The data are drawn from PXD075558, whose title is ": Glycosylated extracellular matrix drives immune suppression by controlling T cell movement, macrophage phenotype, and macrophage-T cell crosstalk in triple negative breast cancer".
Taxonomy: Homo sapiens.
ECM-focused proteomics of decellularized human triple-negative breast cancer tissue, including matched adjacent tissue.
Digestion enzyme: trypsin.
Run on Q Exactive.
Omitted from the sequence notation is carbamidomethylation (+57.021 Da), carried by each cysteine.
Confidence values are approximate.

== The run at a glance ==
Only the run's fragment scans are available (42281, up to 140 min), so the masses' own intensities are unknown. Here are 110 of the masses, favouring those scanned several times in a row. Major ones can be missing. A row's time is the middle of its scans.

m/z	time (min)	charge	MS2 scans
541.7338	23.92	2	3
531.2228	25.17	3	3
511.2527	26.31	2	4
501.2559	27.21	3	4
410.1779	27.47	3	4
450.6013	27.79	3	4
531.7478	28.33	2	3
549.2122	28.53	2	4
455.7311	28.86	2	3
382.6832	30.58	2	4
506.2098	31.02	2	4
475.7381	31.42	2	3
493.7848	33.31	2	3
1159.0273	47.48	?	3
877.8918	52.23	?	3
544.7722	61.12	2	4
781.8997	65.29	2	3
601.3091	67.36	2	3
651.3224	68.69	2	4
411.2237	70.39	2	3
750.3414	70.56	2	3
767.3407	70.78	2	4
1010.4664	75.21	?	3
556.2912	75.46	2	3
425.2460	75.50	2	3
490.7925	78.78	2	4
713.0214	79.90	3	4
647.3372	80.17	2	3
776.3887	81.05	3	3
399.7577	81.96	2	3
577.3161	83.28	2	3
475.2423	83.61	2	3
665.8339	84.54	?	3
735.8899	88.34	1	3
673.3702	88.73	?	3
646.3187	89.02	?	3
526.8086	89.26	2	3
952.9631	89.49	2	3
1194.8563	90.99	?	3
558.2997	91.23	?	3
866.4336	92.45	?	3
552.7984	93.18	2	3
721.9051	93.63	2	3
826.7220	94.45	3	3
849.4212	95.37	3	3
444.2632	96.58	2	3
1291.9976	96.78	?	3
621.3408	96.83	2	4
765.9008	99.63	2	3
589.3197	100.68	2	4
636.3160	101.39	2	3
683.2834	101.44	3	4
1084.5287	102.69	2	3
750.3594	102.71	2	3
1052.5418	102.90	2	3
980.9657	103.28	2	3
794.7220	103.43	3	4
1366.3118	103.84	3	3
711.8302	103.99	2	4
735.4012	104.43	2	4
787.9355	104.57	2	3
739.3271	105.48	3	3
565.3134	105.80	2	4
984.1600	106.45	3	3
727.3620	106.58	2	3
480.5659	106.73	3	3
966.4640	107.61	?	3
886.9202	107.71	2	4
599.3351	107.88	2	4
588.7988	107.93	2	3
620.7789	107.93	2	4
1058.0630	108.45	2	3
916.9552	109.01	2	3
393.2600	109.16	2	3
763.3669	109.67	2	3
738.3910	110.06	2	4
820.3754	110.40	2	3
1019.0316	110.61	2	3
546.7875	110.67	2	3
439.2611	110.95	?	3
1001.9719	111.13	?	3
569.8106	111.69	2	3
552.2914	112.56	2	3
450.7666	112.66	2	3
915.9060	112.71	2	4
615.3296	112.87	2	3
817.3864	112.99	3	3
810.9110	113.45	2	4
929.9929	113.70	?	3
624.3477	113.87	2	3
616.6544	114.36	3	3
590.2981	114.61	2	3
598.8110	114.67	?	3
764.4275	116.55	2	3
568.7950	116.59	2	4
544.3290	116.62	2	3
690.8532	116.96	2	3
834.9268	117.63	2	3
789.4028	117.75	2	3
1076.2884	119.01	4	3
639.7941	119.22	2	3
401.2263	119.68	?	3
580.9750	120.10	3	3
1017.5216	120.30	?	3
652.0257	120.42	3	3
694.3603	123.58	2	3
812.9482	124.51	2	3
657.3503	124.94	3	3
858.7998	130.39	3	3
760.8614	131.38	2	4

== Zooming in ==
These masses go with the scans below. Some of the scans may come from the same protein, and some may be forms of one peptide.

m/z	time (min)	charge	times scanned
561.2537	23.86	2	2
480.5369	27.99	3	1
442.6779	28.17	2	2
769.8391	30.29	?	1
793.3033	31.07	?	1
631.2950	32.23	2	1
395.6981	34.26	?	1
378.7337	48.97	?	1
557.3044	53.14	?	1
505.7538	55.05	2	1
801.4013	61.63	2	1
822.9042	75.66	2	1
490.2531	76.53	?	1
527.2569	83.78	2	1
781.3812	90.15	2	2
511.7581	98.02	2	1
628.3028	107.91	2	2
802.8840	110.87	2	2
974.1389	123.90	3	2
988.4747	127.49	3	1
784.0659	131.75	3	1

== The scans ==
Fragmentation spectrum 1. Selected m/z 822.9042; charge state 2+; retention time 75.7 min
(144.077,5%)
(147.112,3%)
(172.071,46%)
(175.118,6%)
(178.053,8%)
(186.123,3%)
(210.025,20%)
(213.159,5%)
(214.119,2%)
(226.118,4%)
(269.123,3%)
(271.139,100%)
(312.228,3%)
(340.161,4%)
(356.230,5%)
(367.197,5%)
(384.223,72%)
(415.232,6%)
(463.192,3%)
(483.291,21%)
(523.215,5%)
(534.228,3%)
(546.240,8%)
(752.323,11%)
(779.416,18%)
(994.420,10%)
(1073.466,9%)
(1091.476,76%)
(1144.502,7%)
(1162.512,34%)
Fragment matches: y1 +K 147.112; y4 +CSE 523.215; y7 +GTA 752.323; y10 +GNA 994.420; y11 +P 1091.476; y11(2+) 546.240; y12 +A 1162.512; b1 +(carb)-Q 172.071; b2 +V 271.139; b3 +L 384.223; b4 +V 483.291; y11-H2O 1073.466; y12-H2O 1144.502; b3-NH3 367.197; a1 144.077; a3 356.230; internal-VL 213.159; internal-APG 226.118; internal-PGN 269.123; internal-VLV 312.228; internal-APGN 340.161
Putative peptide: (carb)-QVLVAPGNAGTACSEK (highly likely, 90%)
Source protein: Trifunctional purine biosynthetic protein adenosine-3 (GART, P22102)

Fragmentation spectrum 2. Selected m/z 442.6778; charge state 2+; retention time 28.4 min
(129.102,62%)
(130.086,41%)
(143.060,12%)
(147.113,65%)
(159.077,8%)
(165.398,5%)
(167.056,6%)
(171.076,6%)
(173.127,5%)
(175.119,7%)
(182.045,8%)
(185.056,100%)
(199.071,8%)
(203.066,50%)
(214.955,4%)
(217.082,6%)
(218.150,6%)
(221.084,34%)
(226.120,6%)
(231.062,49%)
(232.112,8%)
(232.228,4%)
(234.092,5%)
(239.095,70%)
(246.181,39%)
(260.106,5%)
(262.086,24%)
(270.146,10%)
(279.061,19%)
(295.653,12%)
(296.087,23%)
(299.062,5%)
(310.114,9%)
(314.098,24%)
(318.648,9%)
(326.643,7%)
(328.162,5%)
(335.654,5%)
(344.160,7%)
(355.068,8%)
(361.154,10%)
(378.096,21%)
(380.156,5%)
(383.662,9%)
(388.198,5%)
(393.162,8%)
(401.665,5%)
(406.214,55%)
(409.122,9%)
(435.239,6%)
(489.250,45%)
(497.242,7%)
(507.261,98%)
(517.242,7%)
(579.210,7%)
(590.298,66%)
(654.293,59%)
Fragment matches: y1 +K 147.113; y2 +V 246.181; y3 +C 406.214; y4 +T 507.261; y5 +M(ox) 654.293; b2 +DD 231.062; b3 +M(ox) 378.096; y1-H2O 129.102; y1-NH3 130.086; y4-H2O 489.250; y5-CH4SO 590.298; y5-H2O(2+) 318.648; b3-CH4SO 314.098; a2 203.066; internal-CV-CO 232.112; internal-TC-CO 234.092; internal-CV 260.106; internal-TC 262.086; internal-TCV 361.154; internal-M(ox)TC 409.122
Putative peptide: DDM(ox)TCVK (almost certain, 99%)
Source protein: 4-trimethylaminobutyraldehyde dehydrogenase (ALDH9A1, P49189)

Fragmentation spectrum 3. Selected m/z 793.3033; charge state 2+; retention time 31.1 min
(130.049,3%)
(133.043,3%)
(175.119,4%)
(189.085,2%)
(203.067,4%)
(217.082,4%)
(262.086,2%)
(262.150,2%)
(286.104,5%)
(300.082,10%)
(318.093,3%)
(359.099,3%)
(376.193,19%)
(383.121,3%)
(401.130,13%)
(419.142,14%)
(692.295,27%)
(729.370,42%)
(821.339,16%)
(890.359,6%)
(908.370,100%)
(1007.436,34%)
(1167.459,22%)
Fragment matches: y1 +R 175.119; y2 +S 262.150; y3 +N 376.193; y6 +SND 692.295; y7 +E 821.339; y8 +S 908.370; y9 +V 1007.436; y10 +C 1167.459; b2 +DS 203.067; b3 +D 318.093; b4 +T 419.142; y8-H2O 890.359; b3-H2O 300.082; b4-H2O 401.130; internal-DT-CO 189.085; internal-DT 217.082; internal-TC 262.086; imm(C(cam)) 133.043
Putative peptide: DSDTCVSESNDNSR (almost certain, 99%)
Source protein: Zinc finger protein 292 (ZNF292, O60281)

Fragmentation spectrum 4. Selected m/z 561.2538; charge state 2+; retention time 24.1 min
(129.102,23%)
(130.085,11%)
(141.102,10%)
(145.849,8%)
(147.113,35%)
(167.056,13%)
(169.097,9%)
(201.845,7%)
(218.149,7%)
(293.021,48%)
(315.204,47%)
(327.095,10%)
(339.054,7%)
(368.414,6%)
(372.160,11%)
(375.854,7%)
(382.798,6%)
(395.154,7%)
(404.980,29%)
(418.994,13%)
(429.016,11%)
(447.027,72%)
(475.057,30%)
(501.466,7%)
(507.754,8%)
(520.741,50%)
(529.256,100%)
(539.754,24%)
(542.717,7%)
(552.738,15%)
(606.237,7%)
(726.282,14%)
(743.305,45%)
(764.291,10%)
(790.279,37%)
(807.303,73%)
Fragment matches: y1 +K 147.113; y2 +A 218.149; y3 +P 315.204; b3 +(carb)-RGD 372.160; b5 +M(ox)S 606.237; b7 +SN 807.303; y1-H2O 129.102; y1-NH3 130.085; b7-CH4SO 743.305; b7-NH3 790.279; b7-H2O(2+) 395.154; precursor-CH4SO(2+) 529.256; precursor-NH3(2+) 552.738
Putative peptide: (carb)-RGDM(ox)SSNPAK (more likely than not, 75%)
Source protein: Tenascin (TNC, P24821), if the peptide is right

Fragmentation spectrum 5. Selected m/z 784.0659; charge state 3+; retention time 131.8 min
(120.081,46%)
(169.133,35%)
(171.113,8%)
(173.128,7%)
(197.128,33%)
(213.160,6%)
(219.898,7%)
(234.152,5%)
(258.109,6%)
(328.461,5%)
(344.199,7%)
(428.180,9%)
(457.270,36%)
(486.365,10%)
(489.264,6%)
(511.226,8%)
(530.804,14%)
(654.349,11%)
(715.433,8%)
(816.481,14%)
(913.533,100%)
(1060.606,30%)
Fragment matches: y4 486.365; y6 +ND 715.433; y7 +T 816.481; y8 +P 913.533; y8(2+) 457.270; y9 +F 1060.606; y9(2+) 530.804; b3-H2O 258.109; internal-PV-CO 169.133; internal-PV 197.128; internal-PVF 344.199; internal-PTND 428.180; internal-PTNDLL 654.349; imm(F) 120.081
Putative peptide: TSSIEECSSLPVFPTNDLLLK (highly likely, 90%)
Source protein: Zinc finger protein 292 (ZNF292, O60281)

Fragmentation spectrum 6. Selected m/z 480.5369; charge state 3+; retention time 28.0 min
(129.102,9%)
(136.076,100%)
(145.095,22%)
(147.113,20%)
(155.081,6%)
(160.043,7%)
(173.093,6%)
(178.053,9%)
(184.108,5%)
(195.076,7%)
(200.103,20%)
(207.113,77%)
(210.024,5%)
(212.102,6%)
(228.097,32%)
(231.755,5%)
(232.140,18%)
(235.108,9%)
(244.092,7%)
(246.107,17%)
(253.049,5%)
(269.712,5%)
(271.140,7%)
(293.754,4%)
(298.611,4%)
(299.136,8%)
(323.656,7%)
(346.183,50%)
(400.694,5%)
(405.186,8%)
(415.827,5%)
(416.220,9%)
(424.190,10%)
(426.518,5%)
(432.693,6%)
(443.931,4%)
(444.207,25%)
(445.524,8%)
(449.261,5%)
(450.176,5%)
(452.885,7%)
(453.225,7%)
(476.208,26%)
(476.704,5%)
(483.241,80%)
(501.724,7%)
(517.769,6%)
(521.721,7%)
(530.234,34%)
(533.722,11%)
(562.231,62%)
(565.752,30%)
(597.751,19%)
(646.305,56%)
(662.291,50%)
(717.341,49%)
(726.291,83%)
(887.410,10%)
Fragment matches: y2 +GR 232.140; y3 +N 346.183; y4 +H 483.241; y5 +Y 646.305; y5(2+) 323.656; y6 +A 717.341; y7(2+) +M(ox) 432.693; y8(2+) +S 476.208; y9(2+) +D 533.722; y10(2+) +G 562.231; y11(2+) +A 597.751; b3 +SGT 246.107; y7-CH4SO(2+) 400.694; y8-CH4SO 887.410; y8-CH4SO(2+) 444.207; y9-CH4SO(2+) 501.724; y10-CH4SO(2+) 530.234; y11-CH4SO(2+) 565.752; b3-H2O 228.097; b4-H2O 299.136; internal-TA-CO 145.095; internal-TA-H2O 155.081; internal-TA 173.093; internal-AY-CO 207.113; internal-AY 235.108; internal-AGD 244.092; imm(Y) 136.076
Putative peptide: SGTAGDSM(ox)AYHNGR (almost certain, 99%)
Source protein: Tenascin (TNC, P24821)

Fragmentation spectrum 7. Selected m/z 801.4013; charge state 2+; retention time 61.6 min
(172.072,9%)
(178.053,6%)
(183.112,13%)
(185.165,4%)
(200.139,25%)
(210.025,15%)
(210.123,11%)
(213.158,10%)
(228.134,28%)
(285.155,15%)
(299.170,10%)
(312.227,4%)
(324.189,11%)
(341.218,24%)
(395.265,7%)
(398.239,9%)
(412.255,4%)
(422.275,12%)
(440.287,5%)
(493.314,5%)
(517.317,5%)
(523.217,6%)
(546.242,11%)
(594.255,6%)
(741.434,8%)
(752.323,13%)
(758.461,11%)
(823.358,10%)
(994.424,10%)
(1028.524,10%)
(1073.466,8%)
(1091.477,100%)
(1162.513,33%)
Against scan 1, this peptide measures about 43.01 Da lighter. Recurring here: that scan's y4, y7, y10, y11, y11(2+) and y12. Moved by the same mass: scan 1's b2 to 228.134, b3 to 341.218, b4 to 440.287.
Fragment matches: y4 523.217; y5 +A 594.255; y7 +GT 752.323; y8 +A 823.358; y10 +GN 994.424; y11 +P 1091.477; y11(2+) 546.242; y12 +A 1162.513; b2 +QV 228.134; b3 +L 341.218; b4 +V 440.287; y11-H2O 1073.466; b2-H2O 210.123; b3-NH3 324.189; b4-H2O 422.275; b5-H2O 493.314; a2 200.139; internal-GN 172.072; internal-VL-CO 185.165; internal-VL 213.158; internal-VLV 312.227
Putative peptide: QVLVAPGNAGTACSEK (almost certain, 99%)
Source protein: Trifunctional purine biosynthetic protein adenosine-3 (GART, P22102)

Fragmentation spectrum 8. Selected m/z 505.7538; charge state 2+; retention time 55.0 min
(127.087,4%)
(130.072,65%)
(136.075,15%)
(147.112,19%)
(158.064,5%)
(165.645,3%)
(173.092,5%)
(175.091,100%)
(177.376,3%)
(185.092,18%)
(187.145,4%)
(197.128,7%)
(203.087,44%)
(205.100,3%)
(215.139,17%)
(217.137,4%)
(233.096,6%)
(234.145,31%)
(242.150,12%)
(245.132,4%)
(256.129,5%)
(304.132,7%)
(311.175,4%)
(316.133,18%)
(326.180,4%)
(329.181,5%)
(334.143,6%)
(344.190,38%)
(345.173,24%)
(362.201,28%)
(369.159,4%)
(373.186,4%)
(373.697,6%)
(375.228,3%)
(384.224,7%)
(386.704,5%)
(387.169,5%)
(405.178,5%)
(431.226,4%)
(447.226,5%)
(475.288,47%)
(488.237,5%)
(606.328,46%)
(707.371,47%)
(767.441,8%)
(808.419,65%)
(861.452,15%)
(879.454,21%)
Fragment matches: y1 +K 147.112; y2 +S 234.145; y3 +Q 362.201; y4 +I 475.288; y5 +M 606.328; y6 +T 707.371; y7 +T 808.419; y8 +A 879.454; b2 +MA 203.087; b3 +T 304.132; b4 +T 405.178; y3-H2O 344.190; y3-NH3 345.173; y8-H2O 861.452; y8-H2O(2+) 431.226; b4-H2O 387.169; a2 175.091; internal-AT 173.092; internal-TM-CO 205.100; internal-MI-CO 217.137; internal-TM 233.096; internal-IQ 242.150; internal-MI 245.132; internal-TTM-H2O 316.133; internal-IQS 329.181; internal-TTM 334.143; internal-MIQ 373.186; internal-TTMI 447.226
Putative peptide: MATTMIQSK (almost certain, 99%)
Source protein: Inter-alpha-trypsin inhibitor heavy chain H2 (ITIH2, P19823)

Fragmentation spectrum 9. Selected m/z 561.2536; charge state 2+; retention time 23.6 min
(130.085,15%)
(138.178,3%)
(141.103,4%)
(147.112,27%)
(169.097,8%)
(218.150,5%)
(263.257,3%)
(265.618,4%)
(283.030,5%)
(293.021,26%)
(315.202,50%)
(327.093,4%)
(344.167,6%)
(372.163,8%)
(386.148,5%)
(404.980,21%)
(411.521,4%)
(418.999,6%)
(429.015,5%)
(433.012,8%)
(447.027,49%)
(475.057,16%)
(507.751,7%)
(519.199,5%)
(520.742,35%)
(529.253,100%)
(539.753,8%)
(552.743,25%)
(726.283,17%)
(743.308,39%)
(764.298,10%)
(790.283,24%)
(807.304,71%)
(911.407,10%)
Fragment matches: y1 +K 147.112; y2 +A 218.150; y3 +P 315.202; b3 +(carb)-RGD 372.163; b4 +M(ox) 519.199; b7 +SSN 807.304; y1-NH3 130.085; b7-CH4SO 743.308; b7-NH3 790.283; a3 344.167; precursor-CH4SO(2+) 529.253; precursor-NH3(2+) 552.743
Putative peptide: (carb)-RGDM(ox)SSNPAK (more likely than not, 80%)
Source protein: Tenascin (TNC, P24821), if the peptide is right

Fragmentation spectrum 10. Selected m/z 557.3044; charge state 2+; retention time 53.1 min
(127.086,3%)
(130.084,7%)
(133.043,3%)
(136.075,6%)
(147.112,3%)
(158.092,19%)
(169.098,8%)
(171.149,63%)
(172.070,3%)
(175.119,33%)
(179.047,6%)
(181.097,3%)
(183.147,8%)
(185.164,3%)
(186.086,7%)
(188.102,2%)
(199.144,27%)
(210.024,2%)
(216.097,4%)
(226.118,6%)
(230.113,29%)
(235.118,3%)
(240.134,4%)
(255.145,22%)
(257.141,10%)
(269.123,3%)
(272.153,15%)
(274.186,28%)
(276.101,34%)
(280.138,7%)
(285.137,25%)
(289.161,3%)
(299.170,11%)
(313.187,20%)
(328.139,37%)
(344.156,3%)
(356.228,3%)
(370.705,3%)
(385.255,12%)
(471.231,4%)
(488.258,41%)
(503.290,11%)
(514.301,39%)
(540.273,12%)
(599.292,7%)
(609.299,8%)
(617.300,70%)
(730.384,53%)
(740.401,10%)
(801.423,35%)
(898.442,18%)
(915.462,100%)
Fragment matches: y1 +R 175.119; y2 +N 289.161; y4 +AQ 488.258; y5 +E 617.300; y6 +L 730.384; y7 +A 801.423; y8 +N 915.462; b2 +VV 199.144; b3 +N 313.187; y1-NH3 158.092; y4-NH3 471.231; y5-H2O 599.292; y8-NH3 898.442; a2 171.149; internal-NA 186.086; internal-NAL 299.170
Putative peptide: VVNALEAQNR (almost certain, 99%)
Source protein: Mitofusin-1 (MFN1, Q8IWA4)

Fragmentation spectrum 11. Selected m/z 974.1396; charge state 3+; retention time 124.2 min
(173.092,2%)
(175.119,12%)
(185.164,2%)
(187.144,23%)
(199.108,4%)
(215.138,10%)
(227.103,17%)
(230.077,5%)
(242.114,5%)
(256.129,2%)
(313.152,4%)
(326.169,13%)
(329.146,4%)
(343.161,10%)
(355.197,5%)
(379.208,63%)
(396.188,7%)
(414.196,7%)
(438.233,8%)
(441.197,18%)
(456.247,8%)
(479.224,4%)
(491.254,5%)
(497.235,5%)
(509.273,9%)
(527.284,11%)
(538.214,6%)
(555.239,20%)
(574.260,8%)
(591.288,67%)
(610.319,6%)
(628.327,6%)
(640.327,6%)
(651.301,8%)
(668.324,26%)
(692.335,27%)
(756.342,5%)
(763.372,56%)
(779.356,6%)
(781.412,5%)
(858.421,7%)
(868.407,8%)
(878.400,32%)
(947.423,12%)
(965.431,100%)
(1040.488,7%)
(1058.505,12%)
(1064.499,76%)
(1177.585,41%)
Fragment matches: y1 +R 175.119; y3 +GF 379.208; y5 +PD 591.288; y6 +T 692.335; y7 +A 763.372; y8 +D 878.400; y9 +S 965.431; y10 +V 1064.499; y11 +L 1177.585; b2 +TI 215.138; y5-NH3 574.260; y9-H2O 947.423; b4-H2O 355.197; b5-H2O 456.247; b6-H2O 527.284; b7-H2O 628.327; b9-H2O 858.421; b11-H2O 1058.505; a2 187.144; internal-AT 173.092; internal-TP 199.108; internal-EP 227.103; internal-DN 230.077; internal-PEV 326.169; internal-VDN 329.146; internal-DNL 343.161; internal-PEVD 441.197; internal-PEVDN 555.239; internal-PEVDNL 668.324
Putative peptide: TISATATTEAEPEVDNLLVSDATPDGFR (highly likely, 90%)
Source protein: a variant or close relative of Tenascin (TNC, P24821)

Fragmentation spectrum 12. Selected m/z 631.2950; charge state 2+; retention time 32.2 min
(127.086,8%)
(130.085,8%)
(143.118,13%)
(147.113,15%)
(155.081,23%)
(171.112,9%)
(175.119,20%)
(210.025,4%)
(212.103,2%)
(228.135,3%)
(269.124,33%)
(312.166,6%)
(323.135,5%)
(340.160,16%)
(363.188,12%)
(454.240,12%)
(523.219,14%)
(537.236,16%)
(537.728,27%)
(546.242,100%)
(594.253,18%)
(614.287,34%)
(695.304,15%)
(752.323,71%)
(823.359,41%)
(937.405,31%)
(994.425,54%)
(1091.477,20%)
Relative to scan 7, the neutral mass is about 340.21 Da lighter. Shared peaks include that scan's y4, y5, y7, y8, y10, y11 and y11(2+).
Fragment matches: y1 +K 147.113; y3 +SE 363.188; y4 +C 523.219; y5 +A 594.253; y6 +T 695.304; y7 +G 752.323; y8 +A 823.359; y9 +N 937.405; y10 +G 994.425; y11 +P 1091.477; y11(2+) 546.242; b2 +VA 171.112; y1-NH3 130.085; y11-H2O(2+) 537.236; y11-NH3(2+) 537.728; a2 143.118; internal-PG-CO 127.086; internal-PG 155.081; internal-PGN 269.124; internal-APGN 340.160
Putative peptide: VAPGNAGTACSEK (almost certain, 99%)
Source protein: Trifunctional purine biosynthetic protein adenosine-3 (GART, P22102)

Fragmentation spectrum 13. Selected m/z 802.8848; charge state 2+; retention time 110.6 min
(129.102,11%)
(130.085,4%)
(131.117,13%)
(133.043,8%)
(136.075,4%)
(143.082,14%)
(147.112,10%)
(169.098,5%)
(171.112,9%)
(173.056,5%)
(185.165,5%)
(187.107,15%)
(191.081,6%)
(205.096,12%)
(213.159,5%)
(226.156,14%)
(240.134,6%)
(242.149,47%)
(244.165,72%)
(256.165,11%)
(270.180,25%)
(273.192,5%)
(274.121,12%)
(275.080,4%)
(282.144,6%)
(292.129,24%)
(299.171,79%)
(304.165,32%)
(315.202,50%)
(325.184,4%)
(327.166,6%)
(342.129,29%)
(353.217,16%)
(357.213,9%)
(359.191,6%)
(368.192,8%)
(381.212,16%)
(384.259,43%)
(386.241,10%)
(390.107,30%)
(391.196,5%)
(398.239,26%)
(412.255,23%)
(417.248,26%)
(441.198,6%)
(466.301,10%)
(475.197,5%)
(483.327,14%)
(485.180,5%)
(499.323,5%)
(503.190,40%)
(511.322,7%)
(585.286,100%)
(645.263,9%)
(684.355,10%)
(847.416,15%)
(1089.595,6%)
Fragment matches: y1 +K 147.112; y2 +P 244.165; y3 +D 359.191; y5 +PE 585.286; y6 +V 684.355; y7 +Y 847.416; b1 +(carb)-V 143.082; b2 +L 256.165; b6 645.263; y1-H2O 129.102; y1-NH3 130.085; y2-H2O 226.156; internal-CGG 275.080; internal-PED 342.129; internal-CGGD 390.107; internal-VPED 441.198; imm(C(cam)) 133.043; imm(Y) 136.075
Putative peptide: (carb)-VLCGGDIYVPEDPK (highly likely, 90%)
Source protein: 4-trimethylaminobutyraldehyde dehydrogenase (ALDH9A1, P49189)

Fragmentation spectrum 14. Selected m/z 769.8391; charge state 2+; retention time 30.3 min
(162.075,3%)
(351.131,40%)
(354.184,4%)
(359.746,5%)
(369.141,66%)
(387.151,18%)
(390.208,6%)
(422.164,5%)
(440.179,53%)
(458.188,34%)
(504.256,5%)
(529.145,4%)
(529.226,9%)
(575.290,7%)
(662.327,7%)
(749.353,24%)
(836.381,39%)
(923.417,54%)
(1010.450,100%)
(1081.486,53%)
Fragment matches: y4 390.208; y5 +N 504.256; y6 +A 575.290; y7 +S 662.327; y8 +S 749.353; y9 +S 836.381; y10 +S 923.417; y11 +S 1010.450; y12 +A 1081.486; b4 387.151; b5 +A 458.188; b6 +A 529.226; b4-H2O 369.141; b5-H2O 440.179
Putative peptide: (pyro)-QSSTAASSSSSANSGAR (almost certain, 99%)
Source protein: Protein shisa-2 homolog (SHISA2, Q6UWI4)

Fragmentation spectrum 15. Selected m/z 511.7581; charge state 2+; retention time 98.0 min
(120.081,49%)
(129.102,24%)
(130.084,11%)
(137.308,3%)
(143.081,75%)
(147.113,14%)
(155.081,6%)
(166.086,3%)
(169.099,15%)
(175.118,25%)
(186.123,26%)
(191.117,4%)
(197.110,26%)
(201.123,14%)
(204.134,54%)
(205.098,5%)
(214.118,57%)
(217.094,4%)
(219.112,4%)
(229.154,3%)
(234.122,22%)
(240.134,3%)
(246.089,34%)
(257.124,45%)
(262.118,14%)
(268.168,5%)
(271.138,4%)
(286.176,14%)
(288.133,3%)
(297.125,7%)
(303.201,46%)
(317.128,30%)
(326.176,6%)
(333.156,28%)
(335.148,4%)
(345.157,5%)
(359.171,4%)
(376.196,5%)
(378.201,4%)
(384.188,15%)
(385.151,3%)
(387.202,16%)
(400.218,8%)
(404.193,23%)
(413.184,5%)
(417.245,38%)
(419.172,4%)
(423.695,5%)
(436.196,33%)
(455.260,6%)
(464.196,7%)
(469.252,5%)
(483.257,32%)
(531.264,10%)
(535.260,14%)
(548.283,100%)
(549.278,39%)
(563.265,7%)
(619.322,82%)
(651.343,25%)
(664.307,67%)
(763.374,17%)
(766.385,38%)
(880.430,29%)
Fragment matches: y1 +K 147.113; y2 +G 204.134; y3 +V 303.201; y4 +N 417.245; y5 +M 548.283; y6 +A 619.322; y7 +F 766.385; y8 +N 880.430; b1 +(carb)-V 143.081; b2 +N 257.124; b3 +F 404.193; y1-H2O 129.102; y1-NH3 130.084; y2-H2O 186.123; y3-NH3 286.176; y4-NH3 400.218; y5-NH3 531.264; a3 376.196; internal-FA-CO 191.117; internal-NV 214.118; internal-FA 219.112; internal-NF-CO 234.122; internal-MN 246.089; internal-NF 262.118; internal-NVG 271.138; internal-AMN 317.128; internal-NFA 333.156; internal-MNV 345.157; internal-NFAM 464.196; imm(F) 120.081
Putative peptide: (carb)-VNFAMNVGK (highly likely, 90%)
Source protein: Pyruvate kinase PKM (PKM, P14618)

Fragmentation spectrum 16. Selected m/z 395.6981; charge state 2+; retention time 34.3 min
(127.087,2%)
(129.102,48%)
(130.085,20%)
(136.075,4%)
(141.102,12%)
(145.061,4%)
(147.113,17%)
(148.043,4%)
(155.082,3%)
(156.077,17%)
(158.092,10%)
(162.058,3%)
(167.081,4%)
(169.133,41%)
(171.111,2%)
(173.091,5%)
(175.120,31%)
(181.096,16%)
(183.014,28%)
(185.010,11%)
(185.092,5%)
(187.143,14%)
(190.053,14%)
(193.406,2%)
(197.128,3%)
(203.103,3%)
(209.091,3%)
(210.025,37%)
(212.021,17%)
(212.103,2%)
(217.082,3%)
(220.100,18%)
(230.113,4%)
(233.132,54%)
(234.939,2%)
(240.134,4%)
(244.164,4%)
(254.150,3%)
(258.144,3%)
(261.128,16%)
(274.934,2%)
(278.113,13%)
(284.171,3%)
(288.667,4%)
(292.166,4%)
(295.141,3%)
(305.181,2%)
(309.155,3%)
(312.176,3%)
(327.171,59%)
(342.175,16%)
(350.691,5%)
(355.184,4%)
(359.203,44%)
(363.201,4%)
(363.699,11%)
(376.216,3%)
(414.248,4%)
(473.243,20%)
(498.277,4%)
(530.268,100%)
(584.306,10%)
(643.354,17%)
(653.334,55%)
Fragment matches: y1 +R 175.120; y3 +PS 359.203; y4 +N 473.243; y5 +G 530.268; y6 +L 643.354; b2 +M(ox)L 261.128; y1-NH3 158.092; y3-NH3 342.175; b2-CH4SO 197.128; b3-CH4SO 254.150; a2 233.132; precursor-CH4SO(2+) 363.699
Putative peptide: M(ox)LGNPSR (almost certain, 99%)
Source protein: Peptidyl-prolyl cis-trans isomerase FKBP8 (FKBP8, Q14318)

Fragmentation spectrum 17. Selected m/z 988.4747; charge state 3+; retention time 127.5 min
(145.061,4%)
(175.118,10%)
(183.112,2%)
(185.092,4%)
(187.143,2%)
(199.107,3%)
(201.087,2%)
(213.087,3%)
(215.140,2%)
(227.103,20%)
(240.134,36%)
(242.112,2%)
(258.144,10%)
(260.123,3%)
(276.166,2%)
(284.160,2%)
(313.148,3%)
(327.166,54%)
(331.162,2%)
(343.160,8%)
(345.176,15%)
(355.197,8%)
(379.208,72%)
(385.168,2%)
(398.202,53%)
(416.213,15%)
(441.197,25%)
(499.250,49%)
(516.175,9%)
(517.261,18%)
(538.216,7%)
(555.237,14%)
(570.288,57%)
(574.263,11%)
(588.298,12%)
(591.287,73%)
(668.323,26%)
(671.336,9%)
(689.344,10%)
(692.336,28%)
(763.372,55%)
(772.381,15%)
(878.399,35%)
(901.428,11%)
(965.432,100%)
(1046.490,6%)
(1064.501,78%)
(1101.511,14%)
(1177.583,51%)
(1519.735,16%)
Relative to scan 11, this peptide measures about 43.01 Da heavier. The peaks in common include scan 11's y3, y5, y6, y7, y8, y9, y10 and y11. Moved by the same mass: scan 11's b2 to 258.144.
Fragment matches: y1 +R 175.118; y3 +GF 379.208; y5 +PD 591.287; y6 +T 692.336; y7 +A 763.372; y8 +D 878.399; y9 +S 965.432; y10 +V 1064.501; y11 +L 1177.583; y14 +DNL 1519.735; b1 +(carb)-T 145.061; b2 +I 258.144; b3 +S 345.176; b4 +A 416.213; b5 +T 517.261; b6 +A 588.298; b7 +T 689.344; y5-NH3 574.263; y10-H2O 1046.490; b2-H2O 240.134; b3-H2O 327.166; b4-H2O 398.202; b5-H2O 499.250; b6-H2O 570.288; b7-H2O 671.336; b8-H2O 772.381; b9-H2O 901.428; b11-H2O 1101.511; internal-PD-CO 185.092; internal-TP 199.107; internal-EA 201.087; internal-PD 213.087; internal-EP 227.103; internal-SAT-H2O 242.112; internal-SAT 260.123; internal-SATA 331.162; internal-DNL 343.160; internal-DATP 385.168; internal-PEVD 441.197; internal-PEVDN 555.237; internal-PEVDNL 668.323
Putative peptide: (carb)-TISATATTEAEPEVDNLLVSDATPDGFR (highly likely, 90%)
Source protein: a variant or close relative of Tenascin (TNC, P24821)

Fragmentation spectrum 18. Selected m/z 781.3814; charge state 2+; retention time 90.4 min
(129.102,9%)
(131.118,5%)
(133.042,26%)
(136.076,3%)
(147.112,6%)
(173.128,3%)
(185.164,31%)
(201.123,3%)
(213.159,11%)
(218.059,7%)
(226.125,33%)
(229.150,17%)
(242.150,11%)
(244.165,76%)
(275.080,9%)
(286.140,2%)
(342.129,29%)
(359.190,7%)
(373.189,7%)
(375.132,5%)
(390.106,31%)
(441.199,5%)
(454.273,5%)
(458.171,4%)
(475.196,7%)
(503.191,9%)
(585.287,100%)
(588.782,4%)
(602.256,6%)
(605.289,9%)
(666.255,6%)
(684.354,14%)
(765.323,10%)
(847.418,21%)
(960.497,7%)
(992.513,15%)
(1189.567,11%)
Against scan 13, the neutral mass is about 43.01 Da lighter. Recurring here: that scan's y1, y2, y3, y5, y6 and y7. Moved by the same mass: that scan's b2 to 213.159, b6 to 602.256.
Fragment matches: y1 +K 147.112; y2 +P 244.165; y3 +D 359.190; y5 +PE 585.287; y6 +V 684.354; y7 +Y 847.418; y8 +I 960.497; y11 +GGD 1189.567; b2 +VL 213.159; b3 +C 373.189; b6 +GGD 602.256; y1-H2O 129.102; a2 185.164; internal-CG 218.059; internal-CGG 275.080; internal-GDI 286.140; internal-PED 342.129; internal-CGGD 390.106; internal-VPED 441.199; imm(C(cam)) 133.042; imm(Y) 136.076
Putative peptide: VLCGGDIYVPEDPK (almost certain, 99%)
Source protein: 4-trimethylaminobutyraldehyde dehydrogenase (ALDH9A1, P49189)

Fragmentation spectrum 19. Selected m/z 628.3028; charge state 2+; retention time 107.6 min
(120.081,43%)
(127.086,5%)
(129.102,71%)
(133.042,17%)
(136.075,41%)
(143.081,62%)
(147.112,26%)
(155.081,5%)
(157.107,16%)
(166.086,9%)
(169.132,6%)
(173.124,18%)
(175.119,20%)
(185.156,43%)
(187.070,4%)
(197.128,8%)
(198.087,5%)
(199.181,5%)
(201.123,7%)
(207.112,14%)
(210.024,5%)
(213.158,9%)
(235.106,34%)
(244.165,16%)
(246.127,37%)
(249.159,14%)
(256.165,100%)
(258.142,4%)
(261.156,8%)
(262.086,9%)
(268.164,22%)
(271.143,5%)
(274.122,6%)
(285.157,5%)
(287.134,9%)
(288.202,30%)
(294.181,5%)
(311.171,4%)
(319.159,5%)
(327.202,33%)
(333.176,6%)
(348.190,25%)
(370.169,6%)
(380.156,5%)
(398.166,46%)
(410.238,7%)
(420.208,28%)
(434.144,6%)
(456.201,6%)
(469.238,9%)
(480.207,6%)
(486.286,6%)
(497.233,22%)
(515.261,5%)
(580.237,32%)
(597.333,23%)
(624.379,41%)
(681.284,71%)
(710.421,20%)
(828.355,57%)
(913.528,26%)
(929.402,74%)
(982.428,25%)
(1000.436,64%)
Fragment matches: y1 +K 147.112; y3 +GE 333.176; y4 +S 420.208; y5 +C 580.237; y6 +T 681.284; y7 +F 828.355; y8 +T 929.402; y9 +A 1000.436; b1 +(carb)-V 143.081; b2 +I 256.165; b3 +A 327.202; y1-H2O 129.102; y2-H2O 258.142; y8-H2O(2+) 456.201; y9-H2O 982.428; b4-H2O 410.238; internal-GE 187.070; internal-TC 262.086; imm(F) 120.081; imm(C(cam)) 133.042
Putative peptide: (carb)-VIATFTCSGEK (highly likely, 85%)
Source protein: 4-trimethylaminobutyraldehyde dehydrogenase (ALDH9A1, P49189)

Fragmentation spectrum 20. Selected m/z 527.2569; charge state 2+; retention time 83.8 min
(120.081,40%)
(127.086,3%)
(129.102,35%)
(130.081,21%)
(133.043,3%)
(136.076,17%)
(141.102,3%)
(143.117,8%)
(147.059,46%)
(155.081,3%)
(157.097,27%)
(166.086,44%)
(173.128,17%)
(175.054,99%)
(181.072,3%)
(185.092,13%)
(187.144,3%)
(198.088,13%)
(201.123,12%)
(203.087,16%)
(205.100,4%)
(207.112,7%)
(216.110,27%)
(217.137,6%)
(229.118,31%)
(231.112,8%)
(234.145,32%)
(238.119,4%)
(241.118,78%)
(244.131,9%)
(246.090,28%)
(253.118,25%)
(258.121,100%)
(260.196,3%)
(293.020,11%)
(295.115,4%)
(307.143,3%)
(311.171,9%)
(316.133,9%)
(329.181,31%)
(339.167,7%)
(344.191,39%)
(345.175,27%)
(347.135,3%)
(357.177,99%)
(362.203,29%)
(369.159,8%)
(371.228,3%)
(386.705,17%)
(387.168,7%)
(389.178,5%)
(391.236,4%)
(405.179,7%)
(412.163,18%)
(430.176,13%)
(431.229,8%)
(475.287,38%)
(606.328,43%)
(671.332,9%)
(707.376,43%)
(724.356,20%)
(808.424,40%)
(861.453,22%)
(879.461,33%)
Against scan 8, this peptide measures about 43.01 Da heavier. Recurring here: scan 8's y2, y3, y4, y5, y6, y7 and y8. Moved by the same mass: that scan's b2 to 246.090, b3 to 347.135.
Fragment matches: y2 +SK 234.145; y3 +Q 362.203; y4 +I 475.287; y5 +M 606.328; y6 +T 707.376; y7 +T 808.424; y8 +A 879.461; b1 +(carb)-M 175.054; b2 +A 246.090; b3 +T 347.135; y1-H2O 129.102; y3-H2O 344.191; y3-NH3 345.175; y8-H2O 861.453; y8-H2O(2+) 431.229; b4-H2O 430.176; a1 147.059; internal-IQS-H2O 311.171; internal-IQS 329.181; internal-ATTM 405.179
Putative peptide: (carb)-MATTMIQSK (highly likely, 90%)
Source protein: Inter-alpha-trypsin inhibitor heavy chain H2 (ITIH2, P19823)

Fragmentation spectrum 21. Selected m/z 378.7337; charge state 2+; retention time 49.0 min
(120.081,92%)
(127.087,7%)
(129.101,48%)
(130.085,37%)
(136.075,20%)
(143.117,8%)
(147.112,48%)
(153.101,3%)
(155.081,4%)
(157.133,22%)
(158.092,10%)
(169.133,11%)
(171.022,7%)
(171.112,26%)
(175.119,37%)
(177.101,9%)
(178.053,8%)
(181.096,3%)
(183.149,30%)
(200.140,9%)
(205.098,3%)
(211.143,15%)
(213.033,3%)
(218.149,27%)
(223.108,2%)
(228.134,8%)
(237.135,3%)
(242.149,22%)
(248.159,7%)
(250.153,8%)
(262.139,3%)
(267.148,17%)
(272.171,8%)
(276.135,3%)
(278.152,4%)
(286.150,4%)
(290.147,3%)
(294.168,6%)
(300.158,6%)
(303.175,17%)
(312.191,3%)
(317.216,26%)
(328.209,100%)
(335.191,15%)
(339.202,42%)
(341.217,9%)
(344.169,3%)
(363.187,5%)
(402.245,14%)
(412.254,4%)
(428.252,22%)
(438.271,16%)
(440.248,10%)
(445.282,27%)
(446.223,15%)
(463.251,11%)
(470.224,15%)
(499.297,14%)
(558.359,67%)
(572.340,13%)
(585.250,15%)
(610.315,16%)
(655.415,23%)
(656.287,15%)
Fragment matches: y1 +K 147.112; y2 +A 218.149; y3 +V 317.216; y5 +LQ 558.359; y6 +P 655.415; y6(2+) 328.209; b3 +TPL 312.191; b4 +Q 440.248; y1-H2O 129.101; y1-NH3 130.085; y2-H2O 200.140; y4-NH3 428.252; b2-H2O 181.096; a2 171.112; a4 412.254; internal-PLQ 339.202; internal-LQV 341.217; internal-PLQV 438.271
Putative peptide: TPLQVAK (almost certain, 99%)
Source protein: 26S proteasome non-ATPase regulatory subunit 10 (PSMD10, O75832)

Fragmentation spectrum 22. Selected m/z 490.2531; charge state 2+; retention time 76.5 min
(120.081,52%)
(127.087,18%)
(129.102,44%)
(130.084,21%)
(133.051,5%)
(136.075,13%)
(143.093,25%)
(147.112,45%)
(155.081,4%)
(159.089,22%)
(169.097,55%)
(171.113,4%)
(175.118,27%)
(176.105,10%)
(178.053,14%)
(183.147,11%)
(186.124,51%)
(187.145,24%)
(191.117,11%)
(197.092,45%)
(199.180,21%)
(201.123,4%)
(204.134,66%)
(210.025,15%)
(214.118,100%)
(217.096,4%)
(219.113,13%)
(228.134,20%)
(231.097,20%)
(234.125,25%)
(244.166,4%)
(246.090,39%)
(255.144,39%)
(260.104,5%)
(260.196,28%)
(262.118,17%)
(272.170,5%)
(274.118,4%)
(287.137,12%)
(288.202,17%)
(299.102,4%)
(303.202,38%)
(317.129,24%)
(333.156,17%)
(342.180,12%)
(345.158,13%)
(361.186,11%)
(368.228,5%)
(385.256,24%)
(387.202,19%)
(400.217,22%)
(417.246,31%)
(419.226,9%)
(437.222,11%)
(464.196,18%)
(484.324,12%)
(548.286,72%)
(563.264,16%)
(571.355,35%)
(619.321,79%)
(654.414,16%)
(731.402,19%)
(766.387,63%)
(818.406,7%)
Relative to scan 15, the neutral mass is about 43.01 Da lighter. The peaks in common include that scan's y1, y2, y3, y4, y5, y6 and y7. Shifted by that mass: that scan's b2 to 214.118, b3 to 361.186.
Fragment matches: y1 +K 147.112; y2 +G 204.134; y3 +V 303.202; y4 +N 417.246; y5 +M 548.286; y6 +A 619.321; y7 +F 766.387; b2 +VN 214.118; b3 +F 361.186; b5 +AM 563.264; y1-H2O 129.102; y1-NH3 130.084; y4-NH3 400.217; b2-NH3 197.092; a2 186.124; internal-FA-CO 191.117; internal-FA 219.113; internal-NF-CO 234.125; internal-MN 246.090; internal-NF 262.118; internal-AMN 317.129; internal-NFA 333.156; internal-MNV 345.158; internal-NFAM 464.196; imm(F) 120.081
Putative peptide: VNFAMNVGK (almost certain, 99%)
Source protein: Pyruvate kinase PKM (PKM, P14618)

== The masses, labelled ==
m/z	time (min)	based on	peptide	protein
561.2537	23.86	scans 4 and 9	(carb)-RGDM(ox)SSNPAK (uncertain)	TNC, if the peptide is right
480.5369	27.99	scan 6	SGTAGDSM(ox)AYHNGR	TNC
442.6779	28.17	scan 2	DDM(ox)TCVK	ALDH9A1
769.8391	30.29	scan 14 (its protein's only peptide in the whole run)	(pyro)-QSSTAASSSSSANSGAR	SHISA2 (rests on one peptide)
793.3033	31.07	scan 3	DSDTCVSESNDNSR	ZNF292
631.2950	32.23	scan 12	VAPGNAGTACSEK	GART
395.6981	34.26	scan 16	M(ox)LGNPSR	FKBP8
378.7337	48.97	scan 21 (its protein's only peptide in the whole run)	TPLQVAK	PSMD10 (rests on one peptide)
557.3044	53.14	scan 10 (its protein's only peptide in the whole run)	VVNALEAQNR	MFN1 (rests on one peptide)
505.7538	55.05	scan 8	MATTMIQSK	ITIH2
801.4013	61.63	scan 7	QVLVAPGNAGTACSEK	GART
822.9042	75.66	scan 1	(carb)-QVLVAPGNAGTACSEK	GART
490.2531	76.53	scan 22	VNFAMNVGK	PKM
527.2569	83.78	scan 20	(carb)-MATTMIQSK	ITIH2
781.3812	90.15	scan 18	VLCGGDIYVPEDPK	ALDH9A1
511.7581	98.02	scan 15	(carb)-VNFAMNVGK	PKM
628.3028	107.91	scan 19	(carb)-VIATFTCSGEK	ALDH9A1
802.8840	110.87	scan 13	(carb)-VLCGGDIYVPEDPK	ALDH9A1
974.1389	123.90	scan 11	TISATATTEAEPEVDNLLVSDATPDGFR	a variant or close relative of TNC
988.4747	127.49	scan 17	(carb)-TISATATTEAEPEVDNLLVSDATPDGFR	a variant or close relative of TNC
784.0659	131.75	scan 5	TSSIEECSSLPVFPTNDLLLK	ZNF292

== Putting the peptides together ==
- Scans 1, 7 and 12: 2 peptides of Trifunctional purine biosynthetic protein adenosine-3 (GART, P22102). These scans cover residues 29-44 of its 1010 residues.
- Scans 2, 13, 18 and 19: 3 peptides of 4-trimethylaminobutyraldehyde dehydrogenase (ALDH9A1, P49189). These scans cover residues 39-49, 353-366 and 383-389 of its 494 residues.
- Scans 3 and 5: 2 peptides of Zinc finger protein 292 (ZNF292, O60281). These scans cover residues 1558-1578 and 2450-2463 of its 2723 residues.
- Scans 6, 11 and 17: 2 peptides of Tenascin (TNC, P24821) or of its close relatives. Scans 4 and 9 may belong here too.